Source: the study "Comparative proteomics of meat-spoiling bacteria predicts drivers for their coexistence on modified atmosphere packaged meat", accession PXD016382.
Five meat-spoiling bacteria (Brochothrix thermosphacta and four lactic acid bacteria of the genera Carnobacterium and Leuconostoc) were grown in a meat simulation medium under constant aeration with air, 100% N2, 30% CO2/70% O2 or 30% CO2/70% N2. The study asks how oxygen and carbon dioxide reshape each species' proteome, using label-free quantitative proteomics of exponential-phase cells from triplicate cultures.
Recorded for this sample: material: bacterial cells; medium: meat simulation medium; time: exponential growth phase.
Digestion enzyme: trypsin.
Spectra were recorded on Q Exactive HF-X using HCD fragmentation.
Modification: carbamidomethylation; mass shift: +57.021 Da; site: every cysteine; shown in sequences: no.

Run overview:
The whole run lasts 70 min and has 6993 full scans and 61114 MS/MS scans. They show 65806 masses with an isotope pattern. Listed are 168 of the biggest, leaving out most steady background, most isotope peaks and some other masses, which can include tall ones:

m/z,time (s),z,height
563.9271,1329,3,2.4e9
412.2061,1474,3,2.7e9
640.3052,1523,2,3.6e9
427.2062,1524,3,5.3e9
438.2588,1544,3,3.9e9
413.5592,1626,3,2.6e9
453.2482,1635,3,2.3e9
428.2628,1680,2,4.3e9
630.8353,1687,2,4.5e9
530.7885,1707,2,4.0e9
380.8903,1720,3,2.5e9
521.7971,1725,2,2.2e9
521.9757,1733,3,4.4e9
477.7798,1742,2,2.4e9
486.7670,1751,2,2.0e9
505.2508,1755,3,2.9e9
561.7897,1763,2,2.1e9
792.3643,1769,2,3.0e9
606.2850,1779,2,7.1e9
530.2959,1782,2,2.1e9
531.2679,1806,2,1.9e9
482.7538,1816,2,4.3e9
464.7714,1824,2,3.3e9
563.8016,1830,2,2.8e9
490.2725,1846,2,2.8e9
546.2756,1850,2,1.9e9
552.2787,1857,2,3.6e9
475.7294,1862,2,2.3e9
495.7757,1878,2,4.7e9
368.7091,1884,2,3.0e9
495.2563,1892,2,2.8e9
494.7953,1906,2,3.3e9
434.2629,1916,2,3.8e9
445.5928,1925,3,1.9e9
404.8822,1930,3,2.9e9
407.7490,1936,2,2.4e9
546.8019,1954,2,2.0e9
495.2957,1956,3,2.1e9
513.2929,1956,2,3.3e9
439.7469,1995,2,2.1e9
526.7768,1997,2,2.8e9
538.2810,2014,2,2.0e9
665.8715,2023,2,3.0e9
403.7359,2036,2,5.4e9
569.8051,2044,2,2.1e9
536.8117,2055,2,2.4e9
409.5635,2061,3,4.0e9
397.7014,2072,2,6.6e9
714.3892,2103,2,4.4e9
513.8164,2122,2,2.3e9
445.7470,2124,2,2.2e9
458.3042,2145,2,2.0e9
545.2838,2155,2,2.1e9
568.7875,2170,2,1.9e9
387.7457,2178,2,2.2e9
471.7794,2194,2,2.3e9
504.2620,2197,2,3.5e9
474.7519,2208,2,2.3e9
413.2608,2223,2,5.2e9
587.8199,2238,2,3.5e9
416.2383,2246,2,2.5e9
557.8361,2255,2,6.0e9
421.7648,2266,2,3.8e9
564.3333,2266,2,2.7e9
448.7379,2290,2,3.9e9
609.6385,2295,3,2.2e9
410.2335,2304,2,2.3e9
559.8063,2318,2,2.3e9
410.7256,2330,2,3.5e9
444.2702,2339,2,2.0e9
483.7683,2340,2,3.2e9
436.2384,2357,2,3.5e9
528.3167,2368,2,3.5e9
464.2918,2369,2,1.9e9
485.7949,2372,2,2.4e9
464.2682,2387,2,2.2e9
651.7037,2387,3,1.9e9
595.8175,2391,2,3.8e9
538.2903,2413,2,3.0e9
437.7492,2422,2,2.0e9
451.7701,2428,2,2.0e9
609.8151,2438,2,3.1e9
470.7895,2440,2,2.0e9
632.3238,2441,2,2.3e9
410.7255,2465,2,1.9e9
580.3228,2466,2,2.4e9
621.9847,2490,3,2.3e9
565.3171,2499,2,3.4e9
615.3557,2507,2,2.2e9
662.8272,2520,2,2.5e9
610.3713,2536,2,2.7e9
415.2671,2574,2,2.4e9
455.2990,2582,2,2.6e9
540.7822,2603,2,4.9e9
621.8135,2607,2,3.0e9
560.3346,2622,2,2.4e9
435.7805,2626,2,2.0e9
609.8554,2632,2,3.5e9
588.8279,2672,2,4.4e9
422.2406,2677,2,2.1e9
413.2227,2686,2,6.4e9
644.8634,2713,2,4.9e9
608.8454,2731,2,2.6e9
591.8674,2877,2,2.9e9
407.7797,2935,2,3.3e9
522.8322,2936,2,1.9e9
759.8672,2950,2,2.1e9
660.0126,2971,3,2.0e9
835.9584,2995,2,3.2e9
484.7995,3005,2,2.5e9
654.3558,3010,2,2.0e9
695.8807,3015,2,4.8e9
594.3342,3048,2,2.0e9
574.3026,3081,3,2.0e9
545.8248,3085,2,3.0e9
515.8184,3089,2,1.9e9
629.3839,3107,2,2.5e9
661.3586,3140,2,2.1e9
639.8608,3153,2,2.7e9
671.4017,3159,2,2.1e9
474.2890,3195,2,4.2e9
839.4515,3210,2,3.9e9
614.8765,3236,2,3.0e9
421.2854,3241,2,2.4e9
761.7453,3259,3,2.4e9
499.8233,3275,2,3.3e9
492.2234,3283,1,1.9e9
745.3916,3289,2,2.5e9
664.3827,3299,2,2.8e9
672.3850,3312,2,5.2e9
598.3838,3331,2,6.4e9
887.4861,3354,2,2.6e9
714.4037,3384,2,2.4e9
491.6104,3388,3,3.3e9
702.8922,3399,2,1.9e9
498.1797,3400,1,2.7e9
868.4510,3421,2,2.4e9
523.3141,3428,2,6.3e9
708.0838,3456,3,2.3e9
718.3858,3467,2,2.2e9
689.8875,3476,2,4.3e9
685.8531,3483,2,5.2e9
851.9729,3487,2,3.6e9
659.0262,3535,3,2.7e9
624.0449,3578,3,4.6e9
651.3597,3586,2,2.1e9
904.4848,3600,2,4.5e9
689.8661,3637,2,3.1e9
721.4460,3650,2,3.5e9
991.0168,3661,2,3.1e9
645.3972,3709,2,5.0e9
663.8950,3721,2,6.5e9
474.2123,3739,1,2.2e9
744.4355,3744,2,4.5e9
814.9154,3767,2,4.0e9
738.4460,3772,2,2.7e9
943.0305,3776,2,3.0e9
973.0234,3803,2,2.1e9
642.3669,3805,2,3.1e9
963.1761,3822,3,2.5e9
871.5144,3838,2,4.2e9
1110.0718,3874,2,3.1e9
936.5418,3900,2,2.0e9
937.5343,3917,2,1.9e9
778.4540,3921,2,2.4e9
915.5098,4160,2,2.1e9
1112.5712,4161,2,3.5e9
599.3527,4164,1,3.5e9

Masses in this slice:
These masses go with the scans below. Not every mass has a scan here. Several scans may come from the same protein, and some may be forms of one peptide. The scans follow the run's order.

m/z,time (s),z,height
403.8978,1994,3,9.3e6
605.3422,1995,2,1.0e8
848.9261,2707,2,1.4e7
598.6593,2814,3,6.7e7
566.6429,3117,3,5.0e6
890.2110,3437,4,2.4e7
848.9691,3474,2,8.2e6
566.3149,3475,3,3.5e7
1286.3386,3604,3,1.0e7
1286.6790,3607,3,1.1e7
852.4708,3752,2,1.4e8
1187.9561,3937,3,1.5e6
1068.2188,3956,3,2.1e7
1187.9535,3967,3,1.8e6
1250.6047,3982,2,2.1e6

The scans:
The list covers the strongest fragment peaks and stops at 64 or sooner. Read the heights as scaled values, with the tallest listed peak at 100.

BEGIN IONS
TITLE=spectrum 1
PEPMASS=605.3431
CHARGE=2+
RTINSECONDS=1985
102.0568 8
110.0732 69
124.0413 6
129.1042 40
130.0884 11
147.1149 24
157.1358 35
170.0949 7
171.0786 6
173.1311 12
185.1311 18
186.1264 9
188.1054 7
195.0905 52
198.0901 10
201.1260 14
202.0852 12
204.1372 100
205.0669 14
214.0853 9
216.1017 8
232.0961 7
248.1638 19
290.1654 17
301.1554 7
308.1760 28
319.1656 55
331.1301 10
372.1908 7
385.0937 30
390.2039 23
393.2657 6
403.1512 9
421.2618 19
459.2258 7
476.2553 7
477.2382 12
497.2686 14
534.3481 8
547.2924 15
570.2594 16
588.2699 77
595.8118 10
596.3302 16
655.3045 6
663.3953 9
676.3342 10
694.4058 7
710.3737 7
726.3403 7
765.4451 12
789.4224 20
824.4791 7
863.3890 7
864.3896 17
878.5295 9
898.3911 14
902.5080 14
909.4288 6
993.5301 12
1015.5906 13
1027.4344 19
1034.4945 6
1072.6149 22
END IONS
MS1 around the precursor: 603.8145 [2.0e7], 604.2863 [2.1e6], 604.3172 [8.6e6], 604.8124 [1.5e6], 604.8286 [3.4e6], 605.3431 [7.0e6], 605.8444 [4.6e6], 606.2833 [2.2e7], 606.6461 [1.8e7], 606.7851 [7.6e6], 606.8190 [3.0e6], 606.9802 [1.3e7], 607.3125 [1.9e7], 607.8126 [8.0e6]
Shortlist:
1) HGLILEANNTK (confident, 99%)
Source protein: Reactive intermediate/imine deaminase (CKN69_06520, A0A7Z8D192)
Interpreted peaks:
110.07: imm H
195.09: b2
129.10: y1-H2O
308.18: b3
147.11: y1
1072.61: y10
789.42: y7
248.16: y2
421.26: b4
290.17: b3-H2O
596.33: precursor-H2O²⁺
547.29: y5
902.51: y8
1015.59: y9
130.09: y1-NH3
676.33: y6
663.40: b6
534.35: b5
102.06: imm E
476.26: y4
459.23: y4-NH3
393.27: a4
Likely interfering peptide: ALEGDASYEEK, charge 2, m/z 606.28; its peaks: b2 185.13, y5 655.30, y6 726.34, y8 898.39, y9 1027.43

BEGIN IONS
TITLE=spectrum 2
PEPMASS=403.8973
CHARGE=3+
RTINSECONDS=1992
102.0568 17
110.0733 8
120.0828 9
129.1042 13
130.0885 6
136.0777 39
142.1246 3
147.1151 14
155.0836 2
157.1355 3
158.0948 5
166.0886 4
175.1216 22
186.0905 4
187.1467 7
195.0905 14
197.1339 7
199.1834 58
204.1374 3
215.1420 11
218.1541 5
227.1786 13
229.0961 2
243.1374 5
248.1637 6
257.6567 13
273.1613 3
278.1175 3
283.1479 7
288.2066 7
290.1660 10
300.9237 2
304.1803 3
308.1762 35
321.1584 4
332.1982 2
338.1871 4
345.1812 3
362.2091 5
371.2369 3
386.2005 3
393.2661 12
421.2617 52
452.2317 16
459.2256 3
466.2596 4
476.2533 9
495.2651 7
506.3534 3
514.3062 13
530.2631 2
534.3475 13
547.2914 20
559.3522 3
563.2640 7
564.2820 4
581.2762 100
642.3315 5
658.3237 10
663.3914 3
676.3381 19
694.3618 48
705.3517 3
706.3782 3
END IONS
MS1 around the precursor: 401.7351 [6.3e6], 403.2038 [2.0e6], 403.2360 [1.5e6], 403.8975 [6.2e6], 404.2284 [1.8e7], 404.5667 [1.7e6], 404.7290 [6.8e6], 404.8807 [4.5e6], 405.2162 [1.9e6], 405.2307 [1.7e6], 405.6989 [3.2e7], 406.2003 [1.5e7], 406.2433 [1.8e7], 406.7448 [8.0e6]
Same neutral mass as scan 1, at another charge and at about the same time. Shared peaks include that scan's b4, b5, b6, y1, y2, y4, y5 and y6.
Shortlist:
1) HGLILEANNTK (confident, 99%)
Source protein: Reactive intermediate/imine deaminase (CKN69_06520, A0A7Z8D192)
Interpreted peaks:
421.26: b4
308.18: b3
547.29: y5
676.34: y6
102.06: imm E
147.12: y1
195.09: b2
129.10: y1-H2O
534.35: b5
393.27: a4
290.17: b3-H2O
658.32: y6-H2O
476.25: y4
110.07: imm H
130.09: y1-NH3
248.16: y2
362.21: y3
663.39: b6
506.35: a5
459.23: y4-NH3
345.18: y3-NH3
530.26: y5-NH3
332.20: b6²⁺

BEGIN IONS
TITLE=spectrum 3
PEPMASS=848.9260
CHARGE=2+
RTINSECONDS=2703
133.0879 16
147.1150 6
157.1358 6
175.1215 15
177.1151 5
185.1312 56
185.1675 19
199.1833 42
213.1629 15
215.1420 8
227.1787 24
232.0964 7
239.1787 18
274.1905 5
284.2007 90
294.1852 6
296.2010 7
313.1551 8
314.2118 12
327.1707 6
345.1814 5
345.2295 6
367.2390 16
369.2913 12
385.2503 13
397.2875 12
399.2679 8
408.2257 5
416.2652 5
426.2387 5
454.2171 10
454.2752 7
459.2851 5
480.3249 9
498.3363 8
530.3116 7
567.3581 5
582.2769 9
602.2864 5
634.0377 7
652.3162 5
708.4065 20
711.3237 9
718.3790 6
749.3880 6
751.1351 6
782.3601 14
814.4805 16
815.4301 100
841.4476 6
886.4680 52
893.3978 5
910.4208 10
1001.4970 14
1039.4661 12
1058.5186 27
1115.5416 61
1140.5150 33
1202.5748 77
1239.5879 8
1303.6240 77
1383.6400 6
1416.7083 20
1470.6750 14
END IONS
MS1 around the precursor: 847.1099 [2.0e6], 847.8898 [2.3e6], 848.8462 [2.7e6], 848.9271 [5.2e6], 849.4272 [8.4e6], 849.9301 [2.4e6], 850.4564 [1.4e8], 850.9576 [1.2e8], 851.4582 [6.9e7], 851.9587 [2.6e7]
Shortlist:
1) LLSGSVTEQAEQCFK (confident, 99%)
Source protein: Reactive intermediate/imine deaminase (CKN69_06520, A0A7Z8D192)
Interpreted peaks:
199.18: a2
1140.52: y9
227.18: b2
1470.68: y13
782.36: y6
1039.47: y8
314.21: b3
910.42: y7
454.22: y3
711.32: y5
582.28: y4
1239.59: y10
296.20: b3-H2O
232.10: int(SGS)
147.12: y1
294.19: y2
1383.64: y12
893.40: y7-NH3
345.18: int(LSGS)

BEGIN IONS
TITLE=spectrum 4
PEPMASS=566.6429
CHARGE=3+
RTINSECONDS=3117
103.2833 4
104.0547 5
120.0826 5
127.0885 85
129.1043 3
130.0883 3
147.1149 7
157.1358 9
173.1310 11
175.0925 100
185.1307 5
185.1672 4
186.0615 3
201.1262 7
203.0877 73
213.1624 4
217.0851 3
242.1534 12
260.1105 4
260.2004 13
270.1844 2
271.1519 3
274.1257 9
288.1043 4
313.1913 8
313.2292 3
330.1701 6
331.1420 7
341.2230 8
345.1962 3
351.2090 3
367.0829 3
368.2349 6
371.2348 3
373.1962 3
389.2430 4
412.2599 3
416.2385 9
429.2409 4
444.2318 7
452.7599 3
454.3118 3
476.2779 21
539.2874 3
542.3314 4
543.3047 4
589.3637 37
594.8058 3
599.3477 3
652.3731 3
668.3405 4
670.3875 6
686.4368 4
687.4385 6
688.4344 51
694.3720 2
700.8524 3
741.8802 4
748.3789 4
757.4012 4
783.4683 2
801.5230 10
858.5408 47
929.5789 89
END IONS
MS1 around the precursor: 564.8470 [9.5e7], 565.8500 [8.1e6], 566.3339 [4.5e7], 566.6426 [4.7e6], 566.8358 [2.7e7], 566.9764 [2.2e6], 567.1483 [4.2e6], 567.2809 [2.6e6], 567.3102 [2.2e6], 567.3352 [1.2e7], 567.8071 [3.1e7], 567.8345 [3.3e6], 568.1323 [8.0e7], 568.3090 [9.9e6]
Shortlist: unidentified

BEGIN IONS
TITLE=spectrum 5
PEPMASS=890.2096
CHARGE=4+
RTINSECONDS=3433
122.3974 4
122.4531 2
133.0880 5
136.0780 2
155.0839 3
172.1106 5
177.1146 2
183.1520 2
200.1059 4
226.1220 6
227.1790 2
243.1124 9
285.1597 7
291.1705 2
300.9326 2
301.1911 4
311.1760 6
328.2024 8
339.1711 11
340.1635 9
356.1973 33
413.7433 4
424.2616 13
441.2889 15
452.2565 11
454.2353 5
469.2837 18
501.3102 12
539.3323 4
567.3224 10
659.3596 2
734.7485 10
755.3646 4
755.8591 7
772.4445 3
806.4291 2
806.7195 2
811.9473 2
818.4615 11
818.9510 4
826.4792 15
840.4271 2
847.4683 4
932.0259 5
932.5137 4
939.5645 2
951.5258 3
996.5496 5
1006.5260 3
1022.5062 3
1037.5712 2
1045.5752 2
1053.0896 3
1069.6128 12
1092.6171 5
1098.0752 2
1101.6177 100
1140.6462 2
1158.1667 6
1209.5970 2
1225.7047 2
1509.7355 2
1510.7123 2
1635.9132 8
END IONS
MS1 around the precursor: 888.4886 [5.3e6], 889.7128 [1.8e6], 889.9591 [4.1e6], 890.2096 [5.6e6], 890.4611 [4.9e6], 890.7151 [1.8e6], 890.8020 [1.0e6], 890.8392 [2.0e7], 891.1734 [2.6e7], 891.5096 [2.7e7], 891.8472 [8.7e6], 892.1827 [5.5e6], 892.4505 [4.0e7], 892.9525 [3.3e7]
Shortlist:
1) QAPQNPFYSQTVAFSHYNHLSAQLPIDPLSGK at M+2 (leaning, 75%)
2) QAPQN(deam)PFYSQTVAFSHYNHLSAQLPIDPLSGK at M+1 (doubtful, 10%)
The 1 Da shift has two readings: isotope or deamidation.
Source protein: Reactive intermediate/imine deaminase (CKN69_06520, A0A7Z8D192)
Interpreted peaks under the best match:
826.48: y8
501.31: y5
172.11: a2
200.11: b2
413.74: y8²⁺
1006.53: y27³⁺
1225.70: y12
939.56: y9
1098.08: y20²⁺
291.17: y3
136.08: imm Y
806.72: b21³⁺

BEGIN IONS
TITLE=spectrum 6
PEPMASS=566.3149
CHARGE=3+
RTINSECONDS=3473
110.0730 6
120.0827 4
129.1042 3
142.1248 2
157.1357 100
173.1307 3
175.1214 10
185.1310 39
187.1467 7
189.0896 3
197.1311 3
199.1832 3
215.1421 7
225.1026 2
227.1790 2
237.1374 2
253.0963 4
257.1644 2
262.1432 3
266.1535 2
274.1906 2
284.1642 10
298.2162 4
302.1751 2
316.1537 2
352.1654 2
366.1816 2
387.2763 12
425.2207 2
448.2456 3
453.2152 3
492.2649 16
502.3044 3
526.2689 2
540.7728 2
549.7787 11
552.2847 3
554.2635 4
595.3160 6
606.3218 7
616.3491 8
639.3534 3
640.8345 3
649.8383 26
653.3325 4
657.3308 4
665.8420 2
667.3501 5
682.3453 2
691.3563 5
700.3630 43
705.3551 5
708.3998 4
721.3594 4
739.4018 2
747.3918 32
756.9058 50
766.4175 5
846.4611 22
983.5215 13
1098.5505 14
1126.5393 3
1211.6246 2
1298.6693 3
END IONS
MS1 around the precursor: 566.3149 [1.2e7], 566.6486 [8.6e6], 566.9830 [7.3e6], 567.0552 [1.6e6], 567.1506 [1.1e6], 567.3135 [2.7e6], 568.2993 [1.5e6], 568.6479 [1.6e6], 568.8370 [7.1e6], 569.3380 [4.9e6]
Shortlist:
1) AILTSIDHVMNDIVR (confident, 99%)
Source protein: Reactive intermediate/imine deaminase (CKN69_06520, A0A7Z8D192)
Interpreted peaks:
157.14: a2
756.91: y13²⁺
700.36: y12²⁺
185.13: b2
747.39: y6
649.84: y11²⁺
846.46: y7
492.26: y8²⁺
1098.55: y9
983.52: y8
387.28: y3
549.78: y9²⁺
175.12: y1
284.16: int(LTS-H2O)
616.35: y5
606.32: y10²⁺
215.14: int(LT)
187.15: int(LT-CO)
110.07: imm H
691.36: y12-H2O²⁺
298.22: b3
253.10: int(DH)
197.13: int(LT-H2O)
1298.67: y11
199.18: int(IL-CO)
502.30: y4
189.09: int(TS)
453.22: int(SIDH)
640.83: y11-H2O²⁺
352.17: int(DHV)
274.19: y2
237.14: int(HV)
540.77: y9-H2O²⁺
316.15: int(SID)
302.18: int(LTS)
366.18: int(IDH)
227.18: int(IL)
225.10: int(DH-CO)
257.16: y2-NH3

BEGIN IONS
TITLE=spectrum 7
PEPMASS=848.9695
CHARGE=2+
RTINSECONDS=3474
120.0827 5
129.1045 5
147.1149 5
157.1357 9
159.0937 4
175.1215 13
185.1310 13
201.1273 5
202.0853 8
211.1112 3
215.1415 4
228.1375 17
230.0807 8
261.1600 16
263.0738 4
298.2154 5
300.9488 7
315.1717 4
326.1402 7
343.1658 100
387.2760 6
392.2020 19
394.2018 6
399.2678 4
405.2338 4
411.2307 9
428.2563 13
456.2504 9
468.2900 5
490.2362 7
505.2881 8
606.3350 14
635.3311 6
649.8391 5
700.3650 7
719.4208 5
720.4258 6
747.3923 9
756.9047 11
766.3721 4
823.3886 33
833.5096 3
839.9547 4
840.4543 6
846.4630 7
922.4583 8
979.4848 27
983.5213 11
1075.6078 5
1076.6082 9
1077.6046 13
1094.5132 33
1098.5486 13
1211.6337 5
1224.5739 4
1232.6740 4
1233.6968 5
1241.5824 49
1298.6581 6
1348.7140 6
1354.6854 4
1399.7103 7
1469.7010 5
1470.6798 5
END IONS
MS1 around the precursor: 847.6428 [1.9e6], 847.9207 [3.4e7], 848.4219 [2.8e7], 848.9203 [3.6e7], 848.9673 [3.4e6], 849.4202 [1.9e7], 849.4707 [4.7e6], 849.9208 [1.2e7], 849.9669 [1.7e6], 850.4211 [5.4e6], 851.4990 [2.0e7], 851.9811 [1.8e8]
Same neutral mass as scan 6, at another charge and at about the same time. Recurring here: scan 6's y6, y7, y8, y9, y11, y11²⁺, y12²⁺ and y13²⁺.
Shortlist:
1) AILTSIDHVMNDIVR (confident, 99%)
Source protein: Reactive intermediate/imine deaminase (CKN69_06520, A0A7Z8D192)
Interpreted peaks:
343.17: int(NDI)
1098.55: y9
185.13: b2
175.12: y1
756.90: y13²⁺
983.52: y8
747.39: y6
157.14: a2
846.46: y7
700.37: y12²⁺
1399.71: y12
387.28: y3
840.45: precursor-NH3²⁺
1298.66: y11
649.84: y11²⁺
298.22: b3
1211.63: y10
468.29: b5-H2O
839.95: precursor-H2O²⁺
399.27: b4

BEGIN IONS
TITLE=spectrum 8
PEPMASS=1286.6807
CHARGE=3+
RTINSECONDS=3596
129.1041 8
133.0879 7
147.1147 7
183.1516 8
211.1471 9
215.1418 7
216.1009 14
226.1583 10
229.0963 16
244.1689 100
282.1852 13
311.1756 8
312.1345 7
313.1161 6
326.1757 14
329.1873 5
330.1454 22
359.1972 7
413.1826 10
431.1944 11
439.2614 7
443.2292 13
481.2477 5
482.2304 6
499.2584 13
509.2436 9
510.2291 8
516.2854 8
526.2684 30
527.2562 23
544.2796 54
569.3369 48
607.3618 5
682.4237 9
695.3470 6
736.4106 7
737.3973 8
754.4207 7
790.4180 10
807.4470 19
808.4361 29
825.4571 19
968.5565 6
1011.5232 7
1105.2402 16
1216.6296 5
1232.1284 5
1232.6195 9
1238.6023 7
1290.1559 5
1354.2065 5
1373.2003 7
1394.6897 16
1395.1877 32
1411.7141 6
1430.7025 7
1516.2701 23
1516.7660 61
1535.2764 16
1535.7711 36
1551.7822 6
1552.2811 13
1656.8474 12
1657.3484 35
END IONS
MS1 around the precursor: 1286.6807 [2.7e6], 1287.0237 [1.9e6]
Shortlist:
1) LTNNTPLAPIDQFSTQTVAFSHYNN(deam)LSAQLPIDPK at M+1 (tentative, 40%)
2) LTNNTPLAPIDQFSTQTVAFSHYN(deam)NLSAQLPIDPK at M+1 (doubtful, 35%)
3) LTNNTPLAPIDQFSTQ(deam)TVAFSHYNNLSAQLPIDPK at M+1 (doubtful, 15%)
Source protein: Reactive intermediate/imine deaminase (CKN69_06520, A0A7Z8D192)
Interpreted peaks under the best match:
244.17: y2
1516.77: y27²⁺
544.28: b5
569.34: y5
1657.35: y30²⁺
526.27: b5-H2O
808.44: b8-NH3
527.26: b5-NH3
330.15: int(TNN)
807.45: b8-H2O
825.46: b8
229.10: int(NN)
326.18: int(PID)
216.10: int(TN)
282.19: int(PLA)
443.23: b4
1552.28: y28²⁺
431.19: int(TNNT)
226.16: y2-H2O
682.42: y6
211.15: int(PL)
129.10: y1-H2O
183.15: int(PL-CO)
311.18: b3-H2O
516.29: a5
737.40: y13²⁺
312.13: int(TNN-H2O)
215.14: b2
736.41: b7-H2O
147.11: y1
439.26: int(LPID)
359.20: y3
754.42: b7
968.56: y9
1411.71: y25²⁺
1354.21: y24²⁺
1290.16: y23²⁺
1216.63: y22²⁺
329.19: b3

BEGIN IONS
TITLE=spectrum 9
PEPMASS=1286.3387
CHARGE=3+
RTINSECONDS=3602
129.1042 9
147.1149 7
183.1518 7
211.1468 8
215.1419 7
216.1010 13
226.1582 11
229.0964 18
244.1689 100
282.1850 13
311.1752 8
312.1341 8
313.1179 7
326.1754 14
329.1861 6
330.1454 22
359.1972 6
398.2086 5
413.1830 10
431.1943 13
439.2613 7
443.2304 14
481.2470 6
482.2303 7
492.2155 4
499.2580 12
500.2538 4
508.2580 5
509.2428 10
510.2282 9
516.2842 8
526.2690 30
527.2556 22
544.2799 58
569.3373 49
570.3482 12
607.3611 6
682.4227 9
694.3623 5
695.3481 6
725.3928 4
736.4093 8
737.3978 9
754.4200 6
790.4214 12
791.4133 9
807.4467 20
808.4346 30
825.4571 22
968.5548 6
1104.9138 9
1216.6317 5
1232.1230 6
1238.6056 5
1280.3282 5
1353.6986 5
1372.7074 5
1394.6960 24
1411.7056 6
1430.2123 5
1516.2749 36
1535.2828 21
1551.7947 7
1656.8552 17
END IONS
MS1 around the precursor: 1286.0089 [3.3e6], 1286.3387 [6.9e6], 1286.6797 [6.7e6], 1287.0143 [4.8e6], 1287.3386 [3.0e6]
Shortlist:
1) LTNNTPLAPIDQFSTQTVAFSHYNNLSAQLPIDPK at M+1 (fairly confident, 90%)
Source protein: Reactive intermediate/imine deaminase (CKN69_06520, A0A7Z8D192)
Interpreted peaks:
244.17: y2
544.28: b5
569.34: y5
1516.27: y27²⁺
808.43: b8-NH3
526.27: b5-H2O
527.26: b5-NH3
330.15: int(TNN)
825.46: b8
807.45: b8-H2O
229.10: int(NN)
443.23: b4
326.18: int(PID)
282.19: int(PLA)
216.10: int(TN)
431.19: int(TNNT)
226.16: y2-H2O
682.42: y6
737.40: b7-NH3
129.10: y1-H2O
211.15: int(PL)
311.18: b3-H2O
312.13: int(TNN-H2O)
516.28: a5
736.41: b7-H2O
439.26: int(LPID)
147.11: y1
1551.79: y28²⁺
215.14: b2
183.15: int(PL-CO)
359.20: y3
329.19: b3
968.55: y9
754.42: b7
1280.33: precursor-NH3³⁺
1353.70: y24²⁺

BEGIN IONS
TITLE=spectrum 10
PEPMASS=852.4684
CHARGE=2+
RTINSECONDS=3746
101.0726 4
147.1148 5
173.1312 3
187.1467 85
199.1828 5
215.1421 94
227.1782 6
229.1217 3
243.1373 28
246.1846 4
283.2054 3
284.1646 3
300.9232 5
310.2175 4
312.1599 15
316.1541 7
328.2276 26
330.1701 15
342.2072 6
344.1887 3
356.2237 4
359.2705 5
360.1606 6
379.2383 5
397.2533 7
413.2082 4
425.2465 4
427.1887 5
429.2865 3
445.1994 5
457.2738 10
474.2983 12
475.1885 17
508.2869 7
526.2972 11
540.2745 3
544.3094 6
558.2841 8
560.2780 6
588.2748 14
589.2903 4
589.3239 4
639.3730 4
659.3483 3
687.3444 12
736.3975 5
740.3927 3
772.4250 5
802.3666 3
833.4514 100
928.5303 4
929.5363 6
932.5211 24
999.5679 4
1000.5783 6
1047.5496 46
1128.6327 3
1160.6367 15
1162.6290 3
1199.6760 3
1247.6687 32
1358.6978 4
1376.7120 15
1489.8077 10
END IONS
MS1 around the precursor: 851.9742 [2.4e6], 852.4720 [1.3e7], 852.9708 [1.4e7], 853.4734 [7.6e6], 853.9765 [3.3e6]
Shortlist:
1) TILESIDVPFDDIVK (confident, 99%)
Source protein: Reactive intermediate/imine deaminase (CKN69_06520, A0A7Z8D192)
Interpreted peaks:
833.45: y7
215.14: b2
187.15: a2
1047.55: y9
1247.67: y11
243.14: int(LE)
328.23: b3
932.52: y8
475.19: int(PFDD)
312.16: int(DVP)
1160.64: y10
330.17: int(LES)
1376.71: y12
588.27: int(PFDDI)
687.34: int(PFDDIV)
474.30: y4
526.30: b5-H2O
1489.81: y13
457.27: b4
316.15: int(SID)
544.31: b5
227.18: int(IL)
360.16: int(PFD)
147.11: y1
199.18: int(IL-CO)
359.27: y3
772.43: b7
736.40: y6
445.20: int(ESID)
246.18: y2
425.25: int(IDVP)
310.22: b3-H2O
589.32: y5
356.22: int(ILE)
1358.70: y12-H2O
229.12: int(ID)

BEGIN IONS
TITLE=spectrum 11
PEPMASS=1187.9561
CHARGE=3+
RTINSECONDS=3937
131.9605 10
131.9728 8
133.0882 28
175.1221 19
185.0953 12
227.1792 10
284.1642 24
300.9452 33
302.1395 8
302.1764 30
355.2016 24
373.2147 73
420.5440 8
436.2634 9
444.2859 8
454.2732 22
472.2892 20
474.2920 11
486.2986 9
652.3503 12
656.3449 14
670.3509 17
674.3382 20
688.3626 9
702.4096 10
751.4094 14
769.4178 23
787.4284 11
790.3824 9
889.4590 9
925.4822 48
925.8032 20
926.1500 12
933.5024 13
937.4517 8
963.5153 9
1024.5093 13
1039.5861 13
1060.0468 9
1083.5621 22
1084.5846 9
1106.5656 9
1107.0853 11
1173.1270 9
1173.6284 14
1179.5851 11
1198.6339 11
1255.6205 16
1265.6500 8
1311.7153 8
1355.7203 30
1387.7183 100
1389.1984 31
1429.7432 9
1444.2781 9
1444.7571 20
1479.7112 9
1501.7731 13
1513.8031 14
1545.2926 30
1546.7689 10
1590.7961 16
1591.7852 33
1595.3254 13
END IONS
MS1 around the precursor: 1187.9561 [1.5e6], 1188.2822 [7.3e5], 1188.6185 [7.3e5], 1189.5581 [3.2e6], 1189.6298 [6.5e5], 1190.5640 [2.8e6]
Shortlist:
1) TTVAVSDLPMN(deam)ALIQIEAIVSHGDGTPPQAIEDR at M+2 (tentative, 40%)
2) TTVAVSDLPMNALIQIEAIVSHGDGTPPQAIEDR at M+3 (doubtful, 10%)
3) TTVAVSDLPMNALIQ(deam)IEAIVSHGDGTPPQAIEDR at M+2 (doubtful, 10%)
The 1 Da shift has two readings: isotope or deamidation.
Source protein: Reactive intermediate/imine deaminase (CKN69_06520, A0A7Z8D192), if the peptide is right
Interpreted peaks under the best match:
373.21: b4
925.48: y8
302.18: b3
355.20: b4-H2O
284.16: b3-H2O
769.42: b8-H2O
454.27: b5-H2O
1083.56: y10
472.29: b5
175.12: y1
1255.62: y12
1173.63: b23-NH3²⁺ iso1
185.10: b2-H2O
787.43: b8
1479.71: y14
1173.13: b23-NH3²⁺
444.29: a5
302.14: int(VSD)

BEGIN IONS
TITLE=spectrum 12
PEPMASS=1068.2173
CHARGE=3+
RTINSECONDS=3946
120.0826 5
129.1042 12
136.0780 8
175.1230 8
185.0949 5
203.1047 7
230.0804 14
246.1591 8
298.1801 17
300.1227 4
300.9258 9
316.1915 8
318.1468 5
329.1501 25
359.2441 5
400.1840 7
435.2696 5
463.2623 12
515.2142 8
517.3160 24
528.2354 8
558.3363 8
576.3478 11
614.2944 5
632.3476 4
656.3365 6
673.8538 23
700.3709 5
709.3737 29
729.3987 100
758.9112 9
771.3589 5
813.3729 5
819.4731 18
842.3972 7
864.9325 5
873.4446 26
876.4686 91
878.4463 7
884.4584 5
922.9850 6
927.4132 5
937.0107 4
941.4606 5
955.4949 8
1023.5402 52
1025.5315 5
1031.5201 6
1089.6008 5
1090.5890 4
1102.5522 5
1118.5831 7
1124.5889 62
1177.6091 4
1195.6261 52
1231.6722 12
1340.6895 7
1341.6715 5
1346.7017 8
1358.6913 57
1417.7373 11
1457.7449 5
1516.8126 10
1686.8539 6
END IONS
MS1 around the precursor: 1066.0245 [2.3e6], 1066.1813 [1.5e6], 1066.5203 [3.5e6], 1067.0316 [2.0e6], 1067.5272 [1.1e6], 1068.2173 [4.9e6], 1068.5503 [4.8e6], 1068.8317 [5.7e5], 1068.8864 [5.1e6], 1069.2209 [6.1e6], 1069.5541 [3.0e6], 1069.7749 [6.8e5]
Shortlist:
1) TTLFLKDPSDIDAVNDVYATFFPDSAIAR (confident, 99%)
Source protein: Reactive intermediate/imine deaminase (CKN69_06520, A0A7Z8D192)
Interpreted peaks:
729.40: y7
876.47: y8
1124.59: y10
1358.69: y12
1023.54: y9
1195.63: y11
709.37: b13²⁺
873.44: b16²⁺
329.15: int(VND)
517.32: y5
673.85: b12²⁺
819.47: b7
298.18: b3-H2O
230.08: int(ND)
463.26: b4
1231.67: b11
1417.74: b13
576.35: b5
1516.81: b14
758.91: b14²⁺
1346.70: b12
316.19: b3
175.12: y1
528.24: int(PSDID)
246.16: y2
136.08: imm Y
558.34: b5-H2O
1340.69: y12-H2O
203.10: b2
1118.58: b10
1031.52: b19-NH3²⁺
922.99: b17²⁺
185.09: b2-H2O
884.46: y16-H2O²⁺
700.37: b13-H2O²⁺
359.24: y3
120.08: imm F
864.93: b16-NH3²⁺
1341.67: y12-NH3
300.12: int(DPS)
632.35: y6
1090.59: a10
1177.61: y11-H2O

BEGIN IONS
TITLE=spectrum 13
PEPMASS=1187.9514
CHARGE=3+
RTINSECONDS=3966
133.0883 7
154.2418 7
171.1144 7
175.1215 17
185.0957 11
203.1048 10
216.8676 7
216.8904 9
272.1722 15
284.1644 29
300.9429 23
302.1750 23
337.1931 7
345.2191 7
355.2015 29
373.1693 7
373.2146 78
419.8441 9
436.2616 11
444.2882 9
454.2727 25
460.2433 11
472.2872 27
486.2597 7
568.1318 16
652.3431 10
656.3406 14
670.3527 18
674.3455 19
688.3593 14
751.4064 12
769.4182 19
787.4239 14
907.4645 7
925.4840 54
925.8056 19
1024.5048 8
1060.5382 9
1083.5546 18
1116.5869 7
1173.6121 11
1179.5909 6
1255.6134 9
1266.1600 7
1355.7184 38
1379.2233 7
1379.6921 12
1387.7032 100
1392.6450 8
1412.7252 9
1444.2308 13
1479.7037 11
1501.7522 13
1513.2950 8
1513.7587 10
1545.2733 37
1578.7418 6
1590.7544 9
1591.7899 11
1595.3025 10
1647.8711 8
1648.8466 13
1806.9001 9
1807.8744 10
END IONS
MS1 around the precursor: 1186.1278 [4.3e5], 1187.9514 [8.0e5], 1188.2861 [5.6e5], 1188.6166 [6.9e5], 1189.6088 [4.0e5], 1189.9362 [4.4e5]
Shortlist:
1) TTVAVSDLPMN(deam)ALIQIEAIVSHGDGTPPQAIEDR at M+2 (leaning, 65%)
2) TTVAVSDLPMNALIQ(deam)IEAIVSHGDGTPPQAIEDR at M+2 (doubtful, 10%)
3) TTVAVSDLPMNALIQIEAIVSHGDGTPPQAIEDR at M+3 (doubtful, 10%)
The 1 Da shift has two readings: isotope or deamidation.
Source protein: Reactive intermediate/imine deaminase (CKN69_06520, A0A7Z8D192)
Interpreted peaks under the best match:
373.21: b4
925.48: y8
284.16: b3-H2O
355.20: b4-H2O
472.29: b5
454.27: b5-H2O
302.18: b3
769.42: b8-H2O
674.35: b7
1083.55: y10
175.12: y1
787.42: b8
656.34: b7-H2O
1479.70: y14
185.10: b2-H2O
203.10: b2
1255.61: y12
444.29: a5
1392.65: y13
345.22: a4
907.46: y8-H2O

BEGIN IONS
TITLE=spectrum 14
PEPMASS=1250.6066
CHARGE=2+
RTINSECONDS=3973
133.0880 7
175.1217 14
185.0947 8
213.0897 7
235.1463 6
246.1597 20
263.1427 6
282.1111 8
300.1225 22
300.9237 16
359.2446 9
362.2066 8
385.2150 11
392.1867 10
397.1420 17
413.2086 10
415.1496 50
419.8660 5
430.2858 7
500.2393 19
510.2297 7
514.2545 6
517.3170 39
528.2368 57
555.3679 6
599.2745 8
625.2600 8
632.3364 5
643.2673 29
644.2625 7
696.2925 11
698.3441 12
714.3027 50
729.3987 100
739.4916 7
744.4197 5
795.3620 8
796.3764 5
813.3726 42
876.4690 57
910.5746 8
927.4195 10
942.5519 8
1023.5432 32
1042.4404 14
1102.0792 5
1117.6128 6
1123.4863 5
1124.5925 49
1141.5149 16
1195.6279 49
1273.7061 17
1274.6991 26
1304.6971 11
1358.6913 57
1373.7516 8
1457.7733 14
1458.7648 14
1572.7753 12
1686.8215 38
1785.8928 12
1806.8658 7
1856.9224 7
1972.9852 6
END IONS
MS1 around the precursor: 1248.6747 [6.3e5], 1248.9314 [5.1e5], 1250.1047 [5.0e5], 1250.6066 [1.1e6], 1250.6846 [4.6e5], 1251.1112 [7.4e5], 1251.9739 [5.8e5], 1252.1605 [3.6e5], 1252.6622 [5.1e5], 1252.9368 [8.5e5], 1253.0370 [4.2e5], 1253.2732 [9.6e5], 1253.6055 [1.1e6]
Shortlist:
1) DPSDIDAVNDVYATFFPDSAIAR at M+1 (confident, 99%)
Source protein: Reactive intermediate/imine deaminase (CKN69_06520, A0A7Z8D192)
Interpreted peaks:
729.40: y7
528.24: b5
1358.69: y12
876.47: y8
714.30: b7
415.15: b4
1195.63: y11
1124.59: y10
813.37: b8
517.32: y5
1686.82: y15
1023.54: y9
643.27: b6
300.12: b3
246.16: y2
500.24: a5
397.14: b4-H2O
1141.51: b11
1458.76: y13 iso1
175.12: y1
1042.44: b10
1457.77: y13
1572.78: y14
1785.89: y16
696.29: b7-H2O
413.21: int(PSDI)
927.42: b9
359.24: y3
185.09: a2
795.36: b8-H2O
625.26: b6-H2O
282.11: b3-H2O
599.27: int(PSDIDA)
510.23: b5-H2O
430.29: y4
213.09: b2
1856.92: y17
235.15: int(VY-CO)
263.14: int(VY)
632.34: y6

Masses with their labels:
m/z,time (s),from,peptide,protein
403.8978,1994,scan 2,HGLILEANNTK,Reactive intermediate/imine deaminase (A0A7Z8D192)
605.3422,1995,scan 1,HGLILEANNTK,Reactive intermediate/imine deaminase (A0A7Z8D192)
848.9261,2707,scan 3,LLSGSVTEQAEQCFK,Reactive intermediate/imine deaminase (A0A7Z8D192)
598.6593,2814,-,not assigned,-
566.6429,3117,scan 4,not assigned,-
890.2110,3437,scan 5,QAPQNPFYSQTVAFSHYNHLSAQLPIDPLSGK at M+2 (uncertain),Reactive intermediate/imine deaminase (A0A7Z8D192)
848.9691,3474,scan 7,AILTSIDHVMNDIVR,Reactive intermediate/imine deaminase (A0A7Z8D192)
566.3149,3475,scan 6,AILTSIDHVMNDIVR,Reactive intermediate/imine deaminase (A0A7Z8D192)
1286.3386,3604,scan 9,LTNNTPLAPIDQFSTQTVAFSHYNNLSAQLPIDPK at M+1,Reactive intermediate/imine deaminase (A0A7Z8D192)
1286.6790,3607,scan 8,LTNNTPLAPIDQFSTQTVAFSHYNN(deam)LSAQLPIDPK at M+1 (uncertain),Reactive intermediate/imine deaminase (A0A7Z8D192)
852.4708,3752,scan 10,TILESIDVPFDDIVK,Reactive intermediate/imine deaminase (A0A7Z8D192)
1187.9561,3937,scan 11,TTVAVSDLPMN(deam)ALIQIEAIVSHGDGTPPQAIEDR at M+2 (only a guess),"Reactive intermediate/imine deaminase (A0A7Z8D192), if the peptide is right"
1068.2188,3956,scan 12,TTLFLKDPSDIDAVNDVYATFFPDSAIAR,Reactive intermediate/imine deaminase (A0A7Z8D192)
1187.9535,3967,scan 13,TTVAVSDLPMN(deam)ALIQIEAIVSHGDGTPPQAIEDR at M+2 (uncertain),Reactive intermediate/imine deaminase (A0A7Z8D192)
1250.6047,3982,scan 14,DPSDIDAVNDVYATFFPDSAIAR at M+1,Reactive intermediate/imine deaminase (A0A7Z8D192)

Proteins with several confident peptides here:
- Scans 1, 2, 3, 5, 6, 7, 8, 9, 10, 12, 13 and 14: 9 peptides of Reactive intermediate/imine deaminase (CKN69_06520, A0A7Z8D192). These scans cover residues 14-60, 64-78, 146-180, 202-245 and 254-298 of its 423 residues. Scan 11 may belong here too.